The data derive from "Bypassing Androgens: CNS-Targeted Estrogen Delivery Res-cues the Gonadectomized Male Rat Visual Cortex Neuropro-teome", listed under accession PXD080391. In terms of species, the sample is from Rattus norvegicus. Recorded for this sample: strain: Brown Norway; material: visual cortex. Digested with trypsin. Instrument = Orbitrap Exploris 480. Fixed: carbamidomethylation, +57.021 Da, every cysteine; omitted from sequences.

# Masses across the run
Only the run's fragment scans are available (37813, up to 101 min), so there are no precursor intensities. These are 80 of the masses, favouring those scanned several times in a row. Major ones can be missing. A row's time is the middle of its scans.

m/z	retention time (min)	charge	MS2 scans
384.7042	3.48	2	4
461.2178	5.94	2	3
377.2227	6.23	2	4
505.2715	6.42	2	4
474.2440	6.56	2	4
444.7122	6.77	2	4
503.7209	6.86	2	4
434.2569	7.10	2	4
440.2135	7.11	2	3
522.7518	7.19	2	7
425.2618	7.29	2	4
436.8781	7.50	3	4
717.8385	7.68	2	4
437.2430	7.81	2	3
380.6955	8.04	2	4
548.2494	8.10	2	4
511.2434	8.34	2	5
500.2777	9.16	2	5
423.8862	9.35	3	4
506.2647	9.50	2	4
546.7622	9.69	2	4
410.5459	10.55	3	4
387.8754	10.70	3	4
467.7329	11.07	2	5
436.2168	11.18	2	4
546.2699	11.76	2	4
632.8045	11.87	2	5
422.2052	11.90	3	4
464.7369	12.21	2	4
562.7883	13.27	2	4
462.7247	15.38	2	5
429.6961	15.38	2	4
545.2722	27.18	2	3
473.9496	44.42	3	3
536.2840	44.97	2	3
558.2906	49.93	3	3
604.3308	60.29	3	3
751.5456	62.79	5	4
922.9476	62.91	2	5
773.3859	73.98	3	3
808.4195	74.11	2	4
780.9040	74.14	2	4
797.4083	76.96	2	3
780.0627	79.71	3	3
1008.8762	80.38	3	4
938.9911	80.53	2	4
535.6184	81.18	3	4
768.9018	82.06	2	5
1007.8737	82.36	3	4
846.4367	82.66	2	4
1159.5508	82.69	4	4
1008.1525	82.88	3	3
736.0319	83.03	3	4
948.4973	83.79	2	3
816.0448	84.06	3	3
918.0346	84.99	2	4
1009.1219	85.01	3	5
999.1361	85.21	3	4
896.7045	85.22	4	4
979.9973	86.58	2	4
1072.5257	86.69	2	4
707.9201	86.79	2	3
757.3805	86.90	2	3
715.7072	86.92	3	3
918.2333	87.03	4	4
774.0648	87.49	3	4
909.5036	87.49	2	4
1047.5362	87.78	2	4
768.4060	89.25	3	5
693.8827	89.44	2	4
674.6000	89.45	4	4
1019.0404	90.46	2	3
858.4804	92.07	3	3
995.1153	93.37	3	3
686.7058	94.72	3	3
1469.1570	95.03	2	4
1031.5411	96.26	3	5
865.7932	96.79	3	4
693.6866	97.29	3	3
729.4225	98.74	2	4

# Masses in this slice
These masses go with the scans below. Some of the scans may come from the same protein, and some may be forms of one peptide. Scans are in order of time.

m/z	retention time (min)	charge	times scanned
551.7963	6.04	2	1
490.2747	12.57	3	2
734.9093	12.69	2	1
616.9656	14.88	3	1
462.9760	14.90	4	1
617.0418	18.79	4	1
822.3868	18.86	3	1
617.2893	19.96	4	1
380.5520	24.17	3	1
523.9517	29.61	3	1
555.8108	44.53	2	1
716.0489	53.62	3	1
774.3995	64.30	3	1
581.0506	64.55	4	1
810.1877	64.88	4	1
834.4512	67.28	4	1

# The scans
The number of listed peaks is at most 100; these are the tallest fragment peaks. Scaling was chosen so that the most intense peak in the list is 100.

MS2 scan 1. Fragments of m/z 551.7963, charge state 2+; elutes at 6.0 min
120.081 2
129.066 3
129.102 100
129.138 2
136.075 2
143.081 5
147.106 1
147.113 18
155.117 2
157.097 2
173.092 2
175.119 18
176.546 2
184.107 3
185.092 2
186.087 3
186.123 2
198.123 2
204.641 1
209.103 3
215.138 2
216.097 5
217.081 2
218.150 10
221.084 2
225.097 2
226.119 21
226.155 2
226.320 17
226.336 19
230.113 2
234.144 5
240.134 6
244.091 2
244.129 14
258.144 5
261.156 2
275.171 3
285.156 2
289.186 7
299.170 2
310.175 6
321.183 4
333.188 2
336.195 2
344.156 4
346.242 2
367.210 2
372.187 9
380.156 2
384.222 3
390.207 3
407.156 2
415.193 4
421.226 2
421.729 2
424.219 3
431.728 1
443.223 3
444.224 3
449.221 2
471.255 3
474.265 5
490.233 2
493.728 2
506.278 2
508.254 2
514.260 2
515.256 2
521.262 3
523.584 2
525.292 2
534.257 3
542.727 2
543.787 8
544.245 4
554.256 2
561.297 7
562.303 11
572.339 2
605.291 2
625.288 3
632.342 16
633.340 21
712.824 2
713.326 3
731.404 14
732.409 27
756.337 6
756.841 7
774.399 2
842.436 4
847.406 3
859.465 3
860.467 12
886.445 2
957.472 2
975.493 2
Ions assigned:
m/z 147.113: y(1)
m/z 218.150: y(2)
m/z 289.186: y(3)
m/z 474.265: y(5)
m/z 561.297: y(6)
m/z 632.342: y(7)
m/z 731.404: y(8)
m/z 859.465: y(9)
m/z 244.129: b(2)
m/z 372.187: b(3)
m/z 471.255: b(4)
m/z 443.223: b(9)++
m/z 129.102: y(1)-H2O
m/z 842.436: y(9)-NH3
m/z 421.226: y(9)-H2O++
m/z 226.119: b(2)-H2O
m/z 216.097: internal ASG
m/z 240.134: internal VAS-H2O
m/z 258.144: internal VAS
m/z 299.170: internal QVA
m/z 344.156: internal ASGQ
Candidate sequences:
1. DKQVASGQAAK (confidence 99%)
Source protein: Microtubule-associated protein 6 (Map6, Q63560)

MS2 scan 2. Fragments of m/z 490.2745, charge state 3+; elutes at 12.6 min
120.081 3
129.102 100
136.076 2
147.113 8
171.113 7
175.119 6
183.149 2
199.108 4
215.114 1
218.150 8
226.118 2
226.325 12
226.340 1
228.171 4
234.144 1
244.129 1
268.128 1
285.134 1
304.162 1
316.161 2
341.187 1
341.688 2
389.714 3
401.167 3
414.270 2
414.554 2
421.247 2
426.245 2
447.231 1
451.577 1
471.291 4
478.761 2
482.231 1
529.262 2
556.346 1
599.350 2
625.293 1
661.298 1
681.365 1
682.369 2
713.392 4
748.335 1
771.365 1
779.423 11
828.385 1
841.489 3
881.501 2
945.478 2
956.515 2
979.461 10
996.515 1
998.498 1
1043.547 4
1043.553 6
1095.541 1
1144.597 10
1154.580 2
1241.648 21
Ions assigned:
m/z 147.113: y(1)
m/z 218.150: y(2)
m/z 414.270: y(4)
m/z 471.291: y(5)
m/z 599.350: y(6)
m/z 713.392: y(7)
m/z 841.489: y(8)
m/z 421.247: y(8)++
m/z 956.515: y(9)
m/z 478.761: y(9)++
m/z 1043.547: y(10)
m/z 1144.597: y(11)
m/z 1241.648: y(12)
m/z 414.554: y(12)+++
m/z 228.171: b(2)
m/z 129.102: y(1)-H2O
m/z 401.167: internal PTSD
m/z 529.262: internal PTSDK
Candidate sequences:
1. VKPTSDKNQGPVAK (confidence 99%)
Source protein: Microtubule-associated protein 6 (Map6, Q63560)

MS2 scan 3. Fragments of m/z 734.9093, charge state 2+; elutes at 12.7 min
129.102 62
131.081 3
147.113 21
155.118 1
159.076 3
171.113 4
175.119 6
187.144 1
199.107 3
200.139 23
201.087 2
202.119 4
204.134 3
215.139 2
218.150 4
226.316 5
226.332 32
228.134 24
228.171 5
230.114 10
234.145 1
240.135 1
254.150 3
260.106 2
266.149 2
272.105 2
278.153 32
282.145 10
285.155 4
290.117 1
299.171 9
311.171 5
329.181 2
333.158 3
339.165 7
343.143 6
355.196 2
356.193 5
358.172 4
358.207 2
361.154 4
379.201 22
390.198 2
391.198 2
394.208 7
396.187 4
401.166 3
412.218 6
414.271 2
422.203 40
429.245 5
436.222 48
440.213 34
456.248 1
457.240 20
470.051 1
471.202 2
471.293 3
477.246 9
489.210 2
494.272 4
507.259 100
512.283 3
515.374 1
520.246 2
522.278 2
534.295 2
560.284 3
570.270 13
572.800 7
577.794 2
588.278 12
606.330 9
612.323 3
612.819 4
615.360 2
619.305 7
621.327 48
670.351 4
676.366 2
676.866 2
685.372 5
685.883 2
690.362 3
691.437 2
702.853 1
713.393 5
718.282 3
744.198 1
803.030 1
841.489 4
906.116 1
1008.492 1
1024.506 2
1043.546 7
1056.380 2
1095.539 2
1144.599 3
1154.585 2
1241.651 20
The same neutral mass as scan 2, at another charge and at about the same time. Shared peaks include scan 2's y(2), y(4), y(5), y(7), y(8), y(10), y(11) and y(12).
Ions assigned:
m/z 147.113: y(1)
m/z 218.150: y(2)
m/z 414.271: y(4)
m/z 471.293: y(5)
m/z 713.393: y(7)
m/z 841.489: y(8)
m/z 1043.546: y(10)
m/z 522.278: y(10)++
m/z 1144.599: y(11)
m/z 572.800: y(11)++
m/z 1241.651: y(12)
m/z 621.327: y(12)++
m/z 685.372: y(13)++
m/z 228.171: b(2)
m/z 129.102: y(1)-H2O
m/z 200.139: y(2)-H2O
m/z 612.323: y(12)-H2O++
m/z 612.819: y(12)-NH3++
m/z 676.366: y(13)-H2O++
m/z 676.866: y(13)-NH3++
Candidate sequences:
1. VKPTSDKNQGPVAK (confidence 99%)
Source protein: Microtubule-associated protein 6 (Map6, Q63560)

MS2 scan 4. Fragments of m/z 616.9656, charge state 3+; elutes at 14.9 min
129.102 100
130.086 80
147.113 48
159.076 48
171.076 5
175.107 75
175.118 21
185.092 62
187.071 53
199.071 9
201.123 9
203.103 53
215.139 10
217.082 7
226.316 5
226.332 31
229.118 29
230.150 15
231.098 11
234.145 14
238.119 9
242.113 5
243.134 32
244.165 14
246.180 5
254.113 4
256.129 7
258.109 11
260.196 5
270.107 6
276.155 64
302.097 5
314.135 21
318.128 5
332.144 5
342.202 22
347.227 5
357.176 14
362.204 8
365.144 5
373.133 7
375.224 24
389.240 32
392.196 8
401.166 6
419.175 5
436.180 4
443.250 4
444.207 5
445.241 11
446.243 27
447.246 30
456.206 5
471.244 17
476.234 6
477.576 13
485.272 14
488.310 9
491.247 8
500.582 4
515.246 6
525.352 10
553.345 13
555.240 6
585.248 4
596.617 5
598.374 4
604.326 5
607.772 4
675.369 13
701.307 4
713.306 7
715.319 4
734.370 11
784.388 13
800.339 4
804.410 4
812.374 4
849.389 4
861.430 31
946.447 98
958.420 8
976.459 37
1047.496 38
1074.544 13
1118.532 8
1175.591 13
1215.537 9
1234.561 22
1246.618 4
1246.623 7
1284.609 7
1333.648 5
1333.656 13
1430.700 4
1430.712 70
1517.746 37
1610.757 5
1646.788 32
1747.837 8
Ions assigned:
m/z 147.113: y(1)
m/z 234.145: y(2)
m/z 362.204: y(3)
m/z 491.247: y(4)
m/z 734.370: y(6)
m/z 849.389: y(7)
m/z 946.447: y(8)
m/z 1074.544: y(9)
m/z 1175.591: y(10)
m/z 1246.623: y(11)
m/z 1333.656: y(12)
m/z 1430.712: y(13)
m/z 1517.746: y(14)
m/z 1646.788: y(15)
m/z 1747.837: y(16)
m/z 203.103: b(2)
m/z 332.144: b(3)
m/z 419.175: b(4)
m/z 129.102: y(1)-H2O
m/z 130.086: y(1)-NH3
m/z 185.092: b(2)-H2O
m/z 314.135: b(3)-H2O
m/z 401.166: b(4)-H2O
m/z 585.248: b(6)-H2O
m/z 175.107: a(2)
m/z 238.119: internal PSA-H2O
m/z 256.129: internal PSA
m/z 318.128: internal TES
m/z 357.176: internal PSAT
m/z 456.206: internal KPDD
m/z 485.272: internal PSATK
m/z 713.306: internal PDDKEQ
Candidate sequences:
1. TTESPSATKPDDKEQSK (confidence 99%)
Source protein: Microtubule-associated protein 6 (Map6, Q63560)
Probable second peptide in the scan: DAADGEAKAEEK (2+, m/z 617.28): b(2) 187.071, b(3) 258.109, y(2) 276.155, b(4) 373.133, y(4) 476.234, y(5) 604.326, y(6) 675.369, y(7) 804.410, y(8) 861.430, y(9) 976.459, y(10) 1047.496, y(11) 1118.532

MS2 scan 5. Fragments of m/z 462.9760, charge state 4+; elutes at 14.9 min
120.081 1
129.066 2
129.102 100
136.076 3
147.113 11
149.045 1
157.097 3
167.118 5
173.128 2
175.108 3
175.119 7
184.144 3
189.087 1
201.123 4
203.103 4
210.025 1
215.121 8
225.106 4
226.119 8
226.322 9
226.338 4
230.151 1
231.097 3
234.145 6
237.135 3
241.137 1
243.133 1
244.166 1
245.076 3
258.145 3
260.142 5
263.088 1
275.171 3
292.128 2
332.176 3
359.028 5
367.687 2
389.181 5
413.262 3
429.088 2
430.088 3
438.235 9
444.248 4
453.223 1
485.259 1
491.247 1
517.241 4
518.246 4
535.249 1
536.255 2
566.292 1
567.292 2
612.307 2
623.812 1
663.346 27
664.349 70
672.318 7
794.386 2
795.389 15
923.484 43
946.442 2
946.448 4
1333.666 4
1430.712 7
The same neutral mass as scan 4, at another charge and at about the same time. Shared peaks include that scan's b(2), y(1), y(2), y(4), y(8), y(12) and y(13).
Ions assigned:
m/z 147.113: y(1)
m/z 234.145: y(2)
m/z 491.247: y(4)
m/z 367.687: y(6)++
m/z 946.448: y(8)
m/z 623.812: y(11)++
m/z 1333.666: y(12)
m/z 1430.712: y(13)
m/z 203.103: b(2)
m/z 129.102: y(1)-H2O
m/z 175.108: a(2)
Candidate sequences:
1. TTESPSATKPDDKEQSK (confidence 90%)
Source protein: Microtubule-associated protein 6 (Map6, Q63560)

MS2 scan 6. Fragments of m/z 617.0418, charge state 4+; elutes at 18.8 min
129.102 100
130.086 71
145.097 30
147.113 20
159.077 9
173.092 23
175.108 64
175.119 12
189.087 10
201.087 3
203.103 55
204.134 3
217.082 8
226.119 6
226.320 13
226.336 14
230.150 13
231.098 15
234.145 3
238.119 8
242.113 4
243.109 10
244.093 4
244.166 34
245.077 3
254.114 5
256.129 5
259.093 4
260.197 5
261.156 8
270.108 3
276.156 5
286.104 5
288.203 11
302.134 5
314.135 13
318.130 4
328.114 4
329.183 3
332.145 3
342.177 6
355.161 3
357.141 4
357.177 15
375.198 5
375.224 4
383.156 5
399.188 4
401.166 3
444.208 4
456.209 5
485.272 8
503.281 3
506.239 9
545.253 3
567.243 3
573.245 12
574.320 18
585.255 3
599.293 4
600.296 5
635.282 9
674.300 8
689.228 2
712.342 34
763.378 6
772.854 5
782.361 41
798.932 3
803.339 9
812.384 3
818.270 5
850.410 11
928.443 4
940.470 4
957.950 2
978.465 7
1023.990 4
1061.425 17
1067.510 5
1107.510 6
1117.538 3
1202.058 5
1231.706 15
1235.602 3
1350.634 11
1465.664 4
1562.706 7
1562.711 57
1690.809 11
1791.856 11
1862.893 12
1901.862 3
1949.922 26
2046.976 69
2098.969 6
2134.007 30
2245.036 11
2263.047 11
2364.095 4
Against scan 4, this peptide measures about 616.26 Da heavier. Recurring here: scan 4's b(2), b(3) and y(1). Moved by the same mass: scan 4's y(2) to 850.410 (y(7) here), y(3) to 978.465 (y(8) here), y(4) to 1107.510 (y(9) here), y(6) to 1350.634 (y(11) here), y(7) to 1465.664 (y(12) here).
Ions assigned:
m/z 147.113: y(1)
m/z 261.156: y(2)
m/z 375.198: y(3)
m/z 506.239: y(4)
m/z 635.282: y(5)
m/z 763.378: y(6)
m/z 850.410: y(7)
m/z 978.465: y(8)
m/z 1107.510: y(9)
m/z 1235.602: y(10)
m/z 1350.634: y(11)
m/z 1465.664: y(12)
m/z 1562.711: y(13)
m/z 1690.809: y(14)
m/z 1791.856: y(15)
m/z 1862.893: y(16)
m/z 1949.922: y(17)
m/z 2046.976: y(18)
m/z 1023.990: y(18)++
m/z 2134.007: y(19)
m/z 1067.510: y(19)++
m/z 2263.047: y(20)
m/z 2364.095: y(21)
m/z 203.103: b(2)
m/z 332.145: b(3)
m/z 674.300: b(7)
m/z 129.102: y(1)-H2O
m/z 130.086: y(1)-NH3
m/z 545.253: y(9)-H2O++
m/z 772.854: y(13)-H2O++
m/z 2245.036: y(20)-H2O
m/z 314.135: b(3)-H2O
m/z 401.166: b(4)-H2O
m/z 585.255: b(6)-H2O
m/z 175.108: a(2)
m/z 145.097: internal AT-CO
m/z 159.077: internal SA
m/z 173.092: internal AT
m/z 189.087: internal ES-CO
m/z 217.082: internal ES
m/z 230.150: internal TK
m/z 231.098: internal TE
m/z 238.119: internal PSA-H2O
m/z 256.129: internal PSA
m/z 318.130: internal TES
m/z 328.114: internal PDD
m/z 357.177: internal PSAT
m/z 456.209: internal KPDD
m/z 485.272: internal PSATK
Candidate sequences:
1. TTESPSATKPDDKEQSKEMNNK (confidence 99%)
Source protein: Microtubule-associated protein 6 (Map6, Q63560)

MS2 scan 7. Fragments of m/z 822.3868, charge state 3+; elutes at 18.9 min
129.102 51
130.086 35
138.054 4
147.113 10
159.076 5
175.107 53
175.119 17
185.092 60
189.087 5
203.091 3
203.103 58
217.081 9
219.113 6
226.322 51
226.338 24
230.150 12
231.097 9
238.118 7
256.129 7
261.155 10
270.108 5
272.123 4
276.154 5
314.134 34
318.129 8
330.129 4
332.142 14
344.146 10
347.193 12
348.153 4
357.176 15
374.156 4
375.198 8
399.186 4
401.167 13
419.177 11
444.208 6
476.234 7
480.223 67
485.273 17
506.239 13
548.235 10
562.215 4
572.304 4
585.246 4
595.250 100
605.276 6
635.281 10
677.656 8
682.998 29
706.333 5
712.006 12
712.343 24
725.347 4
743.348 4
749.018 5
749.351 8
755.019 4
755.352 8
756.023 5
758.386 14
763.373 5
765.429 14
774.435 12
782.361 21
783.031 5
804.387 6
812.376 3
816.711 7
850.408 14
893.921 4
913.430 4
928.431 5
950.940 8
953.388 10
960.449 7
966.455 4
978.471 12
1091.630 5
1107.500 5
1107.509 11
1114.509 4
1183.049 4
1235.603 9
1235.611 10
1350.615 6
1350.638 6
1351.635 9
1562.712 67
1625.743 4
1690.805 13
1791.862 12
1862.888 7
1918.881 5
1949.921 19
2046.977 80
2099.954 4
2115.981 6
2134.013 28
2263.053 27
Same neutral mass as scan 6, in a different charge state and at about the same time. The peaks in common include that scan's y(13), y(14), y(15), y(16), y(17), y(18), y(19) and y(20).
Ions assigned:
m/z 147.113: y(1)
m/z 261.155: y(2)
m/z 375.198: y(3)
m/z 506.239: y(4)
m/z 635.281: y(5)
m/z 763.373: y(6)
m/z 850.408: y(7)
m/z 978.471: y(8)
m/z 1107.509: y(9)
m/z 1235.603: y(10)
m/z 1350.638: y(11)
m/z 1562.712: y(13)
m/z 1690.805: y(14)
m/z 1791.862: y(15)
m/z 1862.888: y(16)
m/z 1949.921: y(17)
m/z 2046.977: y(18)
m/z 2134.013: y(19)
m/z 712.006: y(19)+++
m/z 2263.053: y(20)
m/z 755.019: y(20)+++
m/z 203.103: b(2)
m/z 332.142: b(3)
m/z 419.177: b(4)
m/z 129.102: y(1)-H2O
m/z 130.086: y(1)-NH3
m/z 960.449: y(8)-H2O
m/z 966.455: y(17)-H2O++
m/z 2115.981: y(19)-H2O
m/z 185.092: b(2)-H2O
m/z 314.134: b(3)-H2O
m/z 401.167: b(4)-H2O
m/z 585.246: b(6)-H2O
m/z 175.107: a(2)
m/z 816.711: prec-NH3+++
m/z 159.076: internal SA
m/z 189.087: internal ES-CO
m/z 217.081: internal ES
m/z 230.150: internal TK
m/z 231.097: internal TE
m/z 238.118: internal PSA-H2O
m/z 256.129: internal PSA
m/z 272.123: internal SPS
m/z 318.129: internal TES
m/z 357.176: internal PSAT
m/z 485.273: internal PSATK
m/z 712.343: y(19)+++ iso1
m/z 755.352: y(20)+++ iso1
m/z 1351.635: y(11) iso1
Candidate sequences:
1. TTESPSATKPDDKEQSKEMNNK (confidence 99%)
Source protein: Microtubule-associated protein 6 (Map6, Q63560)

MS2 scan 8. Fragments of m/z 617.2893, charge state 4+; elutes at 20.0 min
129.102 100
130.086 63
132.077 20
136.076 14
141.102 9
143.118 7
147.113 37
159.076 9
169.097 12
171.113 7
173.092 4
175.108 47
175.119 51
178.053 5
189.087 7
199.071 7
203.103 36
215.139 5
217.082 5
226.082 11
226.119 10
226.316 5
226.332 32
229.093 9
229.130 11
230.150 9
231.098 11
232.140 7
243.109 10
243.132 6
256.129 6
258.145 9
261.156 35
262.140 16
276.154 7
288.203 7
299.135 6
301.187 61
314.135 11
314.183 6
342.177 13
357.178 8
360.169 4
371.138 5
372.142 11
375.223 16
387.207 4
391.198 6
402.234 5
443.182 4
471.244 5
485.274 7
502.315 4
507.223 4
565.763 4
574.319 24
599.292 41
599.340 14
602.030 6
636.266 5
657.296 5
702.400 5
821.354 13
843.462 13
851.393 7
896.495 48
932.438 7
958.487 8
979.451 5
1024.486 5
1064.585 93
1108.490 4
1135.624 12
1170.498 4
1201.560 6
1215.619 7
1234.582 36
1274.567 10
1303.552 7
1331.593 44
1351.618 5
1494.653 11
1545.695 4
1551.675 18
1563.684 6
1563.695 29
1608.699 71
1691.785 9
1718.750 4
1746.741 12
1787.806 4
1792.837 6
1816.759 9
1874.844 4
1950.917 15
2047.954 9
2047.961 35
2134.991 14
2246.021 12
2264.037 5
Relative to scan 7, the neutral mass is about 0.99 Da heavier. The peaks in common include that scan's b(2) and y(1). Shifted by that mass: that scan's y(2) to 262.140, y(4) to 507.223, y(5) to 636.266, y(7) to 851.393, y(8) to 979.451.
Ions assigned:
m/z 147.113: y(1)
m/z 262.140: y(2)
m/z 507.223: y(4)
m/z 636.266: y(5)
m/z 851.393: y(7)
m/z 979.451: y(8)
m/z 1108.490: y(9)
m/z 1351.618: y(11)
m/z 1563.695: y(13)
m/z 1691.785: y(14)
m/z 1792.837: y(15)
m/z 932.438: y(16)++
m/z 1950.917: y(17)
m/z 2047.961: y(18)
m/z 1024.486: y(18)++
m/z 2134.991: y(19)
m/z 2264.037: y(20)
m/z 203.103: b(2)
m/z 129.102: y(1)-H2O
m/z 130.086: y(1)-NH3
m/z 1545.695: y(13)-H2O
m/z 2246.021: y(20)-H2O
m/z 314.135: b(3)-H2O
m/z 175.108: a(2)
m/z 256.129: internal PSA
m/z 301.187: internal ATK
m/z 357.178: internal PSAT
m/z 485.274: internal PSATK
Candidate sequences:
1. TTESPSATKPDDKEQSKEMNN(deam)K (confidence 65%)
2. TTESPSATKPDDKEQSKEMN(deam)NK (confidence 30%)
Localization is not certain.
Source protein: Microtubule-associated protein 6 (Map6, Q63560)

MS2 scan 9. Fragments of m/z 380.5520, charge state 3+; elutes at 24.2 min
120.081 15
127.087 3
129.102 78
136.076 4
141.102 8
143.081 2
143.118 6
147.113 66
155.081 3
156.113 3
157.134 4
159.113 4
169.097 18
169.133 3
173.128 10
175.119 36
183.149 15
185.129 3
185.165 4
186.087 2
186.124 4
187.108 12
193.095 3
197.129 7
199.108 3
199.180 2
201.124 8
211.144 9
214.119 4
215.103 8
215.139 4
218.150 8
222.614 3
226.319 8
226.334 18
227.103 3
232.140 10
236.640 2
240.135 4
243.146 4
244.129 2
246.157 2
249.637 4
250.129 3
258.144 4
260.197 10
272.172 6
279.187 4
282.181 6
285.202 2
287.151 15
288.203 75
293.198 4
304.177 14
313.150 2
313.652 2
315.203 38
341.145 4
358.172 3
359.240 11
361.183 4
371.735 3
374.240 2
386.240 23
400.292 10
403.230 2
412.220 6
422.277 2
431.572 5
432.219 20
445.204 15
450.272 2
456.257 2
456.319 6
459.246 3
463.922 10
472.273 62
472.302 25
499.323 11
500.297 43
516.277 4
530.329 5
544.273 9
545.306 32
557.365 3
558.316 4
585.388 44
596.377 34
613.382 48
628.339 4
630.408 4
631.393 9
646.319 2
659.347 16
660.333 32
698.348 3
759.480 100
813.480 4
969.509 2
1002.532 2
Ions assigned:
m/z 147.113: y(1)
m/z 218.150: y(2)
m/z 315.203: y(3)
m/z 386.240: y(4)
m/z 499.323: y(5)
m/z 596.377: y(6)
m/z 243.146: b(2)
m/z 358.172: b(3)
m/z 445.204: b(4)
m/z 544.273: b(5)
m/z 129.102: y(1)-H2O
m/z 201.124: y(2)-NH3
m/z 341.145: b(3)-NH3
m/z 516.277: a(5)
Candidate sequences:
1. NKDSVPLAPAK (confidence 99%)
Source protein: Microtubule-associated protein 6 (Map6, Q63560)

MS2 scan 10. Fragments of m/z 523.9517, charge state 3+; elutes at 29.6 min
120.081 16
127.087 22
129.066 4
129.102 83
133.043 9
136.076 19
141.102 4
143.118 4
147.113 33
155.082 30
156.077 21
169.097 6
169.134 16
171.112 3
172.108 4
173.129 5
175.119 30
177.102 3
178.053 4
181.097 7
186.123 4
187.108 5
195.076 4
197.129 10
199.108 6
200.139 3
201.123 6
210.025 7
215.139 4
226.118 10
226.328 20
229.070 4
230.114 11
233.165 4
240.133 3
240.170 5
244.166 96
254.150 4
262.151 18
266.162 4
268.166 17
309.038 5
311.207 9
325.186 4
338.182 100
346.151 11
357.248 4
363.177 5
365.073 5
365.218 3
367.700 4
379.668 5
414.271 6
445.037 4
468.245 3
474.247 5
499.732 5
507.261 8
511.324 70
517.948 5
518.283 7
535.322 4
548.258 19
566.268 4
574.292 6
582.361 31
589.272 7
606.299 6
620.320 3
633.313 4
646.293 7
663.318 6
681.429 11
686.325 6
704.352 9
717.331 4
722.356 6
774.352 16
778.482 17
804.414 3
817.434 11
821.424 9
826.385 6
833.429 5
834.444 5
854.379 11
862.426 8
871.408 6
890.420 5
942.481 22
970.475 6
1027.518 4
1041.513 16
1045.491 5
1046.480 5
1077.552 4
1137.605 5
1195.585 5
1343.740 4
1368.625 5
Ions assigned:
m/z 147.113: y(1)
m/z 244.166: y(2)
m/z 357.248: y(3)
m/z 414.271: y(4)
m/z 511.324: y(5)
m/z 582.361: y(6)
m/z 681.429: y(7)
m/z 778.482: y(8)
m/z 1343.740: y(13)
m/z 129.102: y(1)-H2O
m/z 346.151: b(3)-H2O
m/z 474.247: b(4)-H2O
m/z 589.272: b(5)-H2O
m/z 717.331: b(6)-H2O
m/z 774.352: b(7)-H2O
m/z 871.408: b(8)-H2O
m/z 970.475: b(9)-H2O
m/z 1041.513: b(10)-H2O
m/z 1195.585: b(12)-H2O
m/z 199.108: a(2)
m/z 517.948: prec-H2O+++
m/z 226.118: internal APG
m/z 254.150: internal GPV
m/z 268.166: internal PVA
m/z 325.186: internal GPVA
m/z 365.218: internal PVAP
m/z 535.322: internal PVAPGL
m/z 606.299: internal PHKDQ
m/z 663.318: internal PHKDQG
m/z 518.283: prec-H2O+++ iso1
Candidate sequences:
1. EPHKDQGPVAPGLPK (confidence 99%)
Source protein: Microtubule-associated protein 6 (Map6, Q63560)

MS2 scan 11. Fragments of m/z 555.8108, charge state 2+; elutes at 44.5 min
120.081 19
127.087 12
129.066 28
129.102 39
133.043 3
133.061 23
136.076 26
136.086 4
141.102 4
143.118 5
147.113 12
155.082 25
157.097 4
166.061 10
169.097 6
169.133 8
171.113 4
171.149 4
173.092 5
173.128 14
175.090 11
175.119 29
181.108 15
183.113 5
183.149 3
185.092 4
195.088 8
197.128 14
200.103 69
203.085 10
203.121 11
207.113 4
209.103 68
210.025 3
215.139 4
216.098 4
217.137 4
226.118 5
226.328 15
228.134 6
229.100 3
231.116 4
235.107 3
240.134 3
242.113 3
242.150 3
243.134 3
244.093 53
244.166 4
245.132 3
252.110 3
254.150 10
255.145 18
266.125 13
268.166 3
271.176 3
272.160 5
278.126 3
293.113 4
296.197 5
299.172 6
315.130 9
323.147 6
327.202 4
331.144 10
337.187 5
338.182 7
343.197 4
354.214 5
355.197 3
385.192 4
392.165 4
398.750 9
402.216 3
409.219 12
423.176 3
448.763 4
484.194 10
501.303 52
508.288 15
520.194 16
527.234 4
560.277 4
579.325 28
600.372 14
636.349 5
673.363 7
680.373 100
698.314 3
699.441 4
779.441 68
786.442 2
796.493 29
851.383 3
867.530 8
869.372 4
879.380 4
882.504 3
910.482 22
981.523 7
Ions assigned:
m/z 147.113: y(1)
m/z 501.303: y(5)
m/z 600.372: y(6)
m/z 699.441: y(7)
m/z 796.493: y(8)
m/z 398.750: y(8)++
m/z 867.530: y(9)
m/z 244.093: b(2)
m/z 315.130: b(3)
m/z 129.102: y(1)-H2O
m/z 242.150: y(5)-H2O++
m/z 216.098: a(2)
Candidate sequences:
1. DQAPVVPGSLK (confidence 99%)
Source protein: Microtubule-associated protein 6 (Map6, Q63560)
Probable second peptide in the scan: GAAMVTAVAYR (2+, m/z 555.29): b(2) 129.066, y(1) 175.119, b(3) 200.103, b(4) 331.144, y(2) 338.182, y(3) 409.219, y(4) 508.288, y(5) 579.325, y(6) 680.373, y(7) 779.441, y(8) 910.482, y(9) 981.523

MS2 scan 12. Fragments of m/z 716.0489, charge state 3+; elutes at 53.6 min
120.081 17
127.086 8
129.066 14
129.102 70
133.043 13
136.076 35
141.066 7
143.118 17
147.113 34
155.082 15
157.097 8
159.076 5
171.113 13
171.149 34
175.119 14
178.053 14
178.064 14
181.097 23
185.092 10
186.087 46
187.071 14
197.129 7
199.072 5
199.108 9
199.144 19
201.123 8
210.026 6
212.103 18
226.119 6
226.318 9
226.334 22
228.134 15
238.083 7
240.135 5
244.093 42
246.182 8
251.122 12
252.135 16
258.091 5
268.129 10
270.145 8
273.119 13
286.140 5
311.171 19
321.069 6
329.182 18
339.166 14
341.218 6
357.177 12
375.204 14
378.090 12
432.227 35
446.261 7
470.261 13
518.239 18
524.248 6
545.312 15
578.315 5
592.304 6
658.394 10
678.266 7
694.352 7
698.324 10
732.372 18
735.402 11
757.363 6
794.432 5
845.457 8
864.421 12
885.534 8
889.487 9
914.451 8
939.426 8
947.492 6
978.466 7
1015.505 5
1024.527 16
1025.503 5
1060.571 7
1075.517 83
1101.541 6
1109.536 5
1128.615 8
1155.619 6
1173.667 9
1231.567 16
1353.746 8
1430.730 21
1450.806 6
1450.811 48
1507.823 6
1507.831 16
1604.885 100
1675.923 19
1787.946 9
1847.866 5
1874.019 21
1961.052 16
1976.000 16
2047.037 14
Ions assigned:
m/z 147.113: y(1)
m/z 375.204: y(3)
m/z 432.227: y(4)
m/z 545.312: y(5)
m/z 658.394: y(6)
m/z 1128.615: y(11)
m/z 1353.746: y(13)
m/z 1450.811: y(14)
m/z 1507.831: y(15)
m/z 1604.885: y(16)
m/z 1675.923: y(17)
m/z 1874.019: y(19)
m/z 1961.052: y(20)
m/z 186.087: b(2)
m/z 273.119: b(3)
m/z 129.102: y(1)-H2O
m/z 794.432: y(16)-NH3++
m/z 524.248: b(6)-H2O
m/z 226.119: internal APG
m/z 228.134: internal GAV
m/z 252.135: internal PGP
m/z 268.129: internal SPT-H2O
m/z 270.145: internal PTA
m/z 286.140: internal SPT
m/z 341.218: internal GAVL
m/z 357.177: internal SPTA
Candidate sequences:
1. GQSPTAPGPPKDQGAVLLGPMK (confidence 99%)
Source protein: Microtubule-associated protein 6 (Map6, Q63560)

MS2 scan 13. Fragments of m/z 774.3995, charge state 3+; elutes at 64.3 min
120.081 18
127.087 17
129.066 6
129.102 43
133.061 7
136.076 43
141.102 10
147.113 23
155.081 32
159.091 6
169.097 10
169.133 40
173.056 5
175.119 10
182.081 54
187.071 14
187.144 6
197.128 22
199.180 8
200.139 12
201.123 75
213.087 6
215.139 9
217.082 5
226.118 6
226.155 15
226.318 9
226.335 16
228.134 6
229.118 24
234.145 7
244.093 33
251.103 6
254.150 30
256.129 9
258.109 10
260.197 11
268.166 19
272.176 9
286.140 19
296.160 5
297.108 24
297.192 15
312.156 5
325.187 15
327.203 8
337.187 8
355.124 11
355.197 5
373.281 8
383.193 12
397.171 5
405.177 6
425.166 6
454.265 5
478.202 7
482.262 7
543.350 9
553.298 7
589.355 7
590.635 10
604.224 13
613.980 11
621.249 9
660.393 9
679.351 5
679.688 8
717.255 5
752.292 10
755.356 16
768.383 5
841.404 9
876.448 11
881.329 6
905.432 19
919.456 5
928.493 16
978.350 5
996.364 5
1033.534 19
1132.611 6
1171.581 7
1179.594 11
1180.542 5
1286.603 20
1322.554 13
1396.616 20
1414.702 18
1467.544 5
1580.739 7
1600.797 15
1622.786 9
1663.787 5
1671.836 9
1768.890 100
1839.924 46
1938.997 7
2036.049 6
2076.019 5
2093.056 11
Ions assigned:
m/z 147.113: y(1)
m/z 260.197: y(2)
m/z 373.281: y(3)
m/z 187.144: y(3)++
m/z 589.355: y(5)
m/z 660.393: y(6)
m/z 928.493: y(8)
m/z 1171.581: y(10)
m/z 1286.603: y(11)
m/z 1414.702: y(12)
m/z 1600.797: y(14)
m/z 1671.836: y(15)
m/z 1768.890: y(16)
m/z 1839.924: y(17)
m/z 1938.997: y(18)
m/z 2036.049: y(19)
m/z 679.351: y(19)+++
m/z 2093.056: y(20)
m/z 229.118: b(2)
m/z 286.140: b(3)
m/z 383.193: b(4)
m/z 482.262: b(5)
m/z 553.298: b(6)
m/z 129.102: y(1)-H2O
m/z 201.123: a(2)
m/z 355.197: a(4)
m/z 454.265: a(5)
m/z 254.150: internal GPV
m/z 256.129: internal PAS
m/z 268.166: internal LGP
m/z 325.187: internal GPVA
m/z 679.688: y(19)+++ iso1
Candidate sequences:
1. DLGPVAPASVKDQDHMASELLK (confidence 99%)
Source protein: Microtubule-associated protein 6 (Map6, Q63560)

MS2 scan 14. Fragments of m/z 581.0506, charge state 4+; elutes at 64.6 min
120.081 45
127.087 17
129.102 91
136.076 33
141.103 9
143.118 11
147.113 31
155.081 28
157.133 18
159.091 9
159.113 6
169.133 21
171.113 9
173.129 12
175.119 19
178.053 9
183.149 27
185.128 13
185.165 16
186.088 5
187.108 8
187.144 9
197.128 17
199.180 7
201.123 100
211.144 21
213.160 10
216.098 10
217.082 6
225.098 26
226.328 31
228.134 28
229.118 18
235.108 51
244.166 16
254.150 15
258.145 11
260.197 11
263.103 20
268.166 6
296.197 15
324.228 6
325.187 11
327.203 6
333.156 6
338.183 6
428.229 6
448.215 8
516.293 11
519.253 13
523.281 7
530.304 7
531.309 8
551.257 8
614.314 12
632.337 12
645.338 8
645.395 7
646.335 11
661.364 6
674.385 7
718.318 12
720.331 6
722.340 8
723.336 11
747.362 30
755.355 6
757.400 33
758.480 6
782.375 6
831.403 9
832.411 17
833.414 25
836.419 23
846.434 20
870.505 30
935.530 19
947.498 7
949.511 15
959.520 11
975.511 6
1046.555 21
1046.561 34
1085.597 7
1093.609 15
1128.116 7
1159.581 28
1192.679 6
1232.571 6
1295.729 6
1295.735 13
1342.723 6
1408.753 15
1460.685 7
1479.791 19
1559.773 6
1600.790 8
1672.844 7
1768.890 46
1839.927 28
The same neutral mass as scan 13, in a different charge state and at about the same time. Recurring here: scan 13's b(2), y(1), y(2), y(3)++, y(14), y(16) and y(17).
Ions assigned:
m/z 147.113: y(1)
m/z 260.197: y(2)
m/z 187.144: y(3)++
m/z 1600.790: y(14)
m/z 836.419: y(15)++
m/z 1768.890: y(16)
m/z 1839.927: y(17)
m/z 229.118: b(2)
m/z 831.403: b(16)++
m/z 129.102: y(1)-H2O
m/z 632.337: b(7)-H2O
m/z 201.123: a(2)
m/z 258.145: a(3)
m/z 254.150: internal GPV
m/z 268.166: internal LGP
m/z 325.187: internal GPVA
Candidate sequences:
1. DLGPVAPASVKDQDHMASELLK (confidence 90%)
Source protein: Microtubule-associated protein 6 (Map6, Q63560)
Probable second peptide in the scan: DFASEVSNVLNKGHPK (3+, m/z 581.30): y(2) 244.166, b(2) 263.103, y(10) 1093.609, y(11) 1192.679, y(13) 1408.753, y(14) 1479.791

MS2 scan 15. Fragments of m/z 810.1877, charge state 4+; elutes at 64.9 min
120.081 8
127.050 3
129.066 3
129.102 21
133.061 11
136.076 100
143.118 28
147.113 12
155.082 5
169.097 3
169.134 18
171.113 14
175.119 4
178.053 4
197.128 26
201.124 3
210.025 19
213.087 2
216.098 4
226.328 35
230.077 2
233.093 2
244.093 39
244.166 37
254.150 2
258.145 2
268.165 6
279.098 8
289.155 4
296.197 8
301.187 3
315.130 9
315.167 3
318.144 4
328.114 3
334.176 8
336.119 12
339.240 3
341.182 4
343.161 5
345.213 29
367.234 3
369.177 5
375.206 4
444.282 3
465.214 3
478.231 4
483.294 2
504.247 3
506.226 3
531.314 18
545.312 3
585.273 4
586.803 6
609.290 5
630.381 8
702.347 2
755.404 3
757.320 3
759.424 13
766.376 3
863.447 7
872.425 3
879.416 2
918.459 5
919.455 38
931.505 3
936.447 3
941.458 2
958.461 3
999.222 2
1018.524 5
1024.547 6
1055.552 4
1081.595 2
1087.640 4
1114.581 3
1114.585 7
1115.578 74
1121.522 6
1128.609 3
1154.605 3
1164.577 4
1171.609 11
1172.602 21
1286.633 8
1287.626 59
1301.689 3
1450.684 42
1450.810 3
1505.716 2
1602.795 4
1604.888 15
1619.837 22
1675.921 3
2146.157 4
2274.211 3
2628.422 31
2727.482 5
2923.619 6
Compared with scan 12, this peptide measures about 1091.60 Da heavier. Shared peaks include scan 12's y(1), y(3), y(5), y(11), y(14), y(16) and y(17).
Ions assigned:
m/z 147.113: y(1)
m/z 375.206: y(3)
m/z 545.312: y(5)
m/z 1128.609: y(11)
m/z 1450.810: y(14)
m/z 1604.888: y(16)
m/z 1675.921: y(17)
m/z 2274.211: y(23)
m/z 2628.422: y(27)
m/z 2727.482: y(28)
m/z 2923.619: y(30)
m/z 244.093: b(2)
m/z 315.130: b(3)
m/z 129.102: y(1)-H2O
m/z 216.098: a(2)
Candidate sequences:
1. DQAPVVPGSLKGQSPTAPGPPKDQGAVLLGPMK (confidence 90%)
Source protein: Microtubule-associated protein 6 (Map6, Q63560)

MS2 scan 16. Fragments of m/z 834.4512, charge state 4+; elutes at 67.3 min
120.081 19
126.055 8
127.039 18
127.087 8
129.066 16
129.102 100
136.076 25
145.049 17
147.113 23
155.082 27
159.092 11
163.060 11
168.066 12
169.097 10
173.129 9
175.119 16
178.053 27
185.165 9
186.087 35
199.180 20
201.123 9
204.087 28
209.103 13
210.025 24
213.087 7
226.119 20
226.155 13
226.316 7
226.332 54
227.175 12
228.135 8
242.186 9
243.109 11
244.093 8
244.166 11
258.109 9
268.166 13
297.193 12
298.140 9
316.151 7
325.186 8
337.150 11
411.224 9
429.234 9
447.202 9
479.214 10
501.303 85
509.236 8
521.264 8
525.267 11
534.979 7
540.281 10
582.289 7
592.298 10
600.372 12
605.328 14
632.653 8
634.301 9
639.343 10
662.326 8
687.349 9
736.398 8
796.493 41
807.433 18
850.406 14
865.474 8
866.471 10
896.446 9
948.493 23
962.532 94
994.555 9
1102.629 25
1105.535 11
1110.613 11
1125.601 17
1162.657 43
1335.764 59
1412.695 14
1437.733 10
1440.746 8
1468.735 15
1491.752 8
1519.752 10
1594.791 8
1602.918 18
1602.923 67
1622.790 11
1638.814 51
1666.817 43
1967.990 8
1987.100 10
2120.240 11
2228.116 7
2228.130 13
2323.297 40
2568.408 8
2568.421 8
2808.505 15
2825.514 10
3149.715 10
Relative to scan 11, the neutral mass is about 2224.17 Da heavier. The peaks in common include scan 11's y(1), y(5), y(6) and y(8).
Ions assigned:
m/z 147.113: y(1)
m/z 501.303: y(5)
m/z 600.372: y(6)
m/z 796.493: y(8)
m/z 1110.613: y(11)
m/z 1335.764: y(13)
m/z 1602.923: y(16)
m/z 534.979: y(16)+++
m/z 1987.100: y(20)
m/z 2568.421: y(25)
m/z 2825.514: y(27)
m/z 3149.715: y(31)
m/z 186.087: b(2)
m/z 243.109: b(3)
m/z 129.102: y(1)-H2O
m/z 242.186: y(2)-H2O
m/z 2808.505: y(27)-NH3
m/z 226.119: internal GPA
m/z 268.166: internal PAV
m/z 325.186: internal GPAV
m/z 525.267: internal PAVQE
m/z 540.281: internal PKDQA
m/z 639.343: internal PLKDQG
Candidate sequences:
1. GQGPAVQEPLKDQGPMVPGLPKDQAPVVPGSLK (confidence 90%)
Source protein: Microtubule-associated protein 6 (Map6, Q63560)
Probable second peptide in the scan: HAYYVTVEAAPYWLQKPQSHLYGPGETAR (4+, m/z 833.92): y(1) 175.119, b(2) 209.103, b(5) 634.301, y(8) 850.406, b(10) 1105.535, y(13) 1412.695, y(19) 2228.130

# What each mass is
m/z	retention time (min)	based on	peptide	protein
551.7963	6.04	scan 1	DKQVASGQAAK	Map6
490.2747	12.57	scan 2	VKPTSDKNQGPVAK	Map6
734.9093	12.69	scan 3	VKPTSDKNQGPVAK	Map6
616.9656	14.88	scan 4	TTESPSATKPDDKEQSK	Map6
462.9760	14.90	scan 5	TTESPSATKPDDKEQSK	Map6
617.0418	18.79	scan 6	TTESPSATKPDDKEQSKEMNNK	Map6
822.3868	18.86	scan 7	TTESPSATKPDDKEQSKEMNNK	Map6
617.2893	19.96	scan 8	TTESPSATKPDDKEQSKEMNN(deam)K (site uncertain)	Map6
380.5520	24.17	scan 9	NKDSVPLAPAK	Map6
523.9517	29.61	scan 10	EPHKDQGPVAPGLPK	Map6
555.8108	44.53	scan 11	DQAPVVPGSLK	Map6
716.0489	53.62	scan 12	GQSPTAPGPPKDQGAVLLGPMK	Map6
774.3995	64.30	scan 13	DLGPVAPASVKDQDHMASELLK	Map6
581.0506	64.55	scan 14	DLGPVAPASVKDQDHMASELLK	Map6
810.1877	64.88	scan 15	DQAPVVPGSLKGQSPTAPGPPKDQGAVLLGPMK	Map6
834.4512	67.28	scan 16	GQGPAVQEPLKDQGPMVPGLPKDQAPVVPGSLK	Map6

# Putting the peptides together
- Scans 1, 2, 3, 4, 5, 6, 7, 8, 9, 10, 11, 12, 13, 14, 15 and 16: 11 peptides of Microtubule-associated protein 6 (Map6, Q63560). These scans cover residues 574-584, 587-608 and 617-733 of its 952 residues.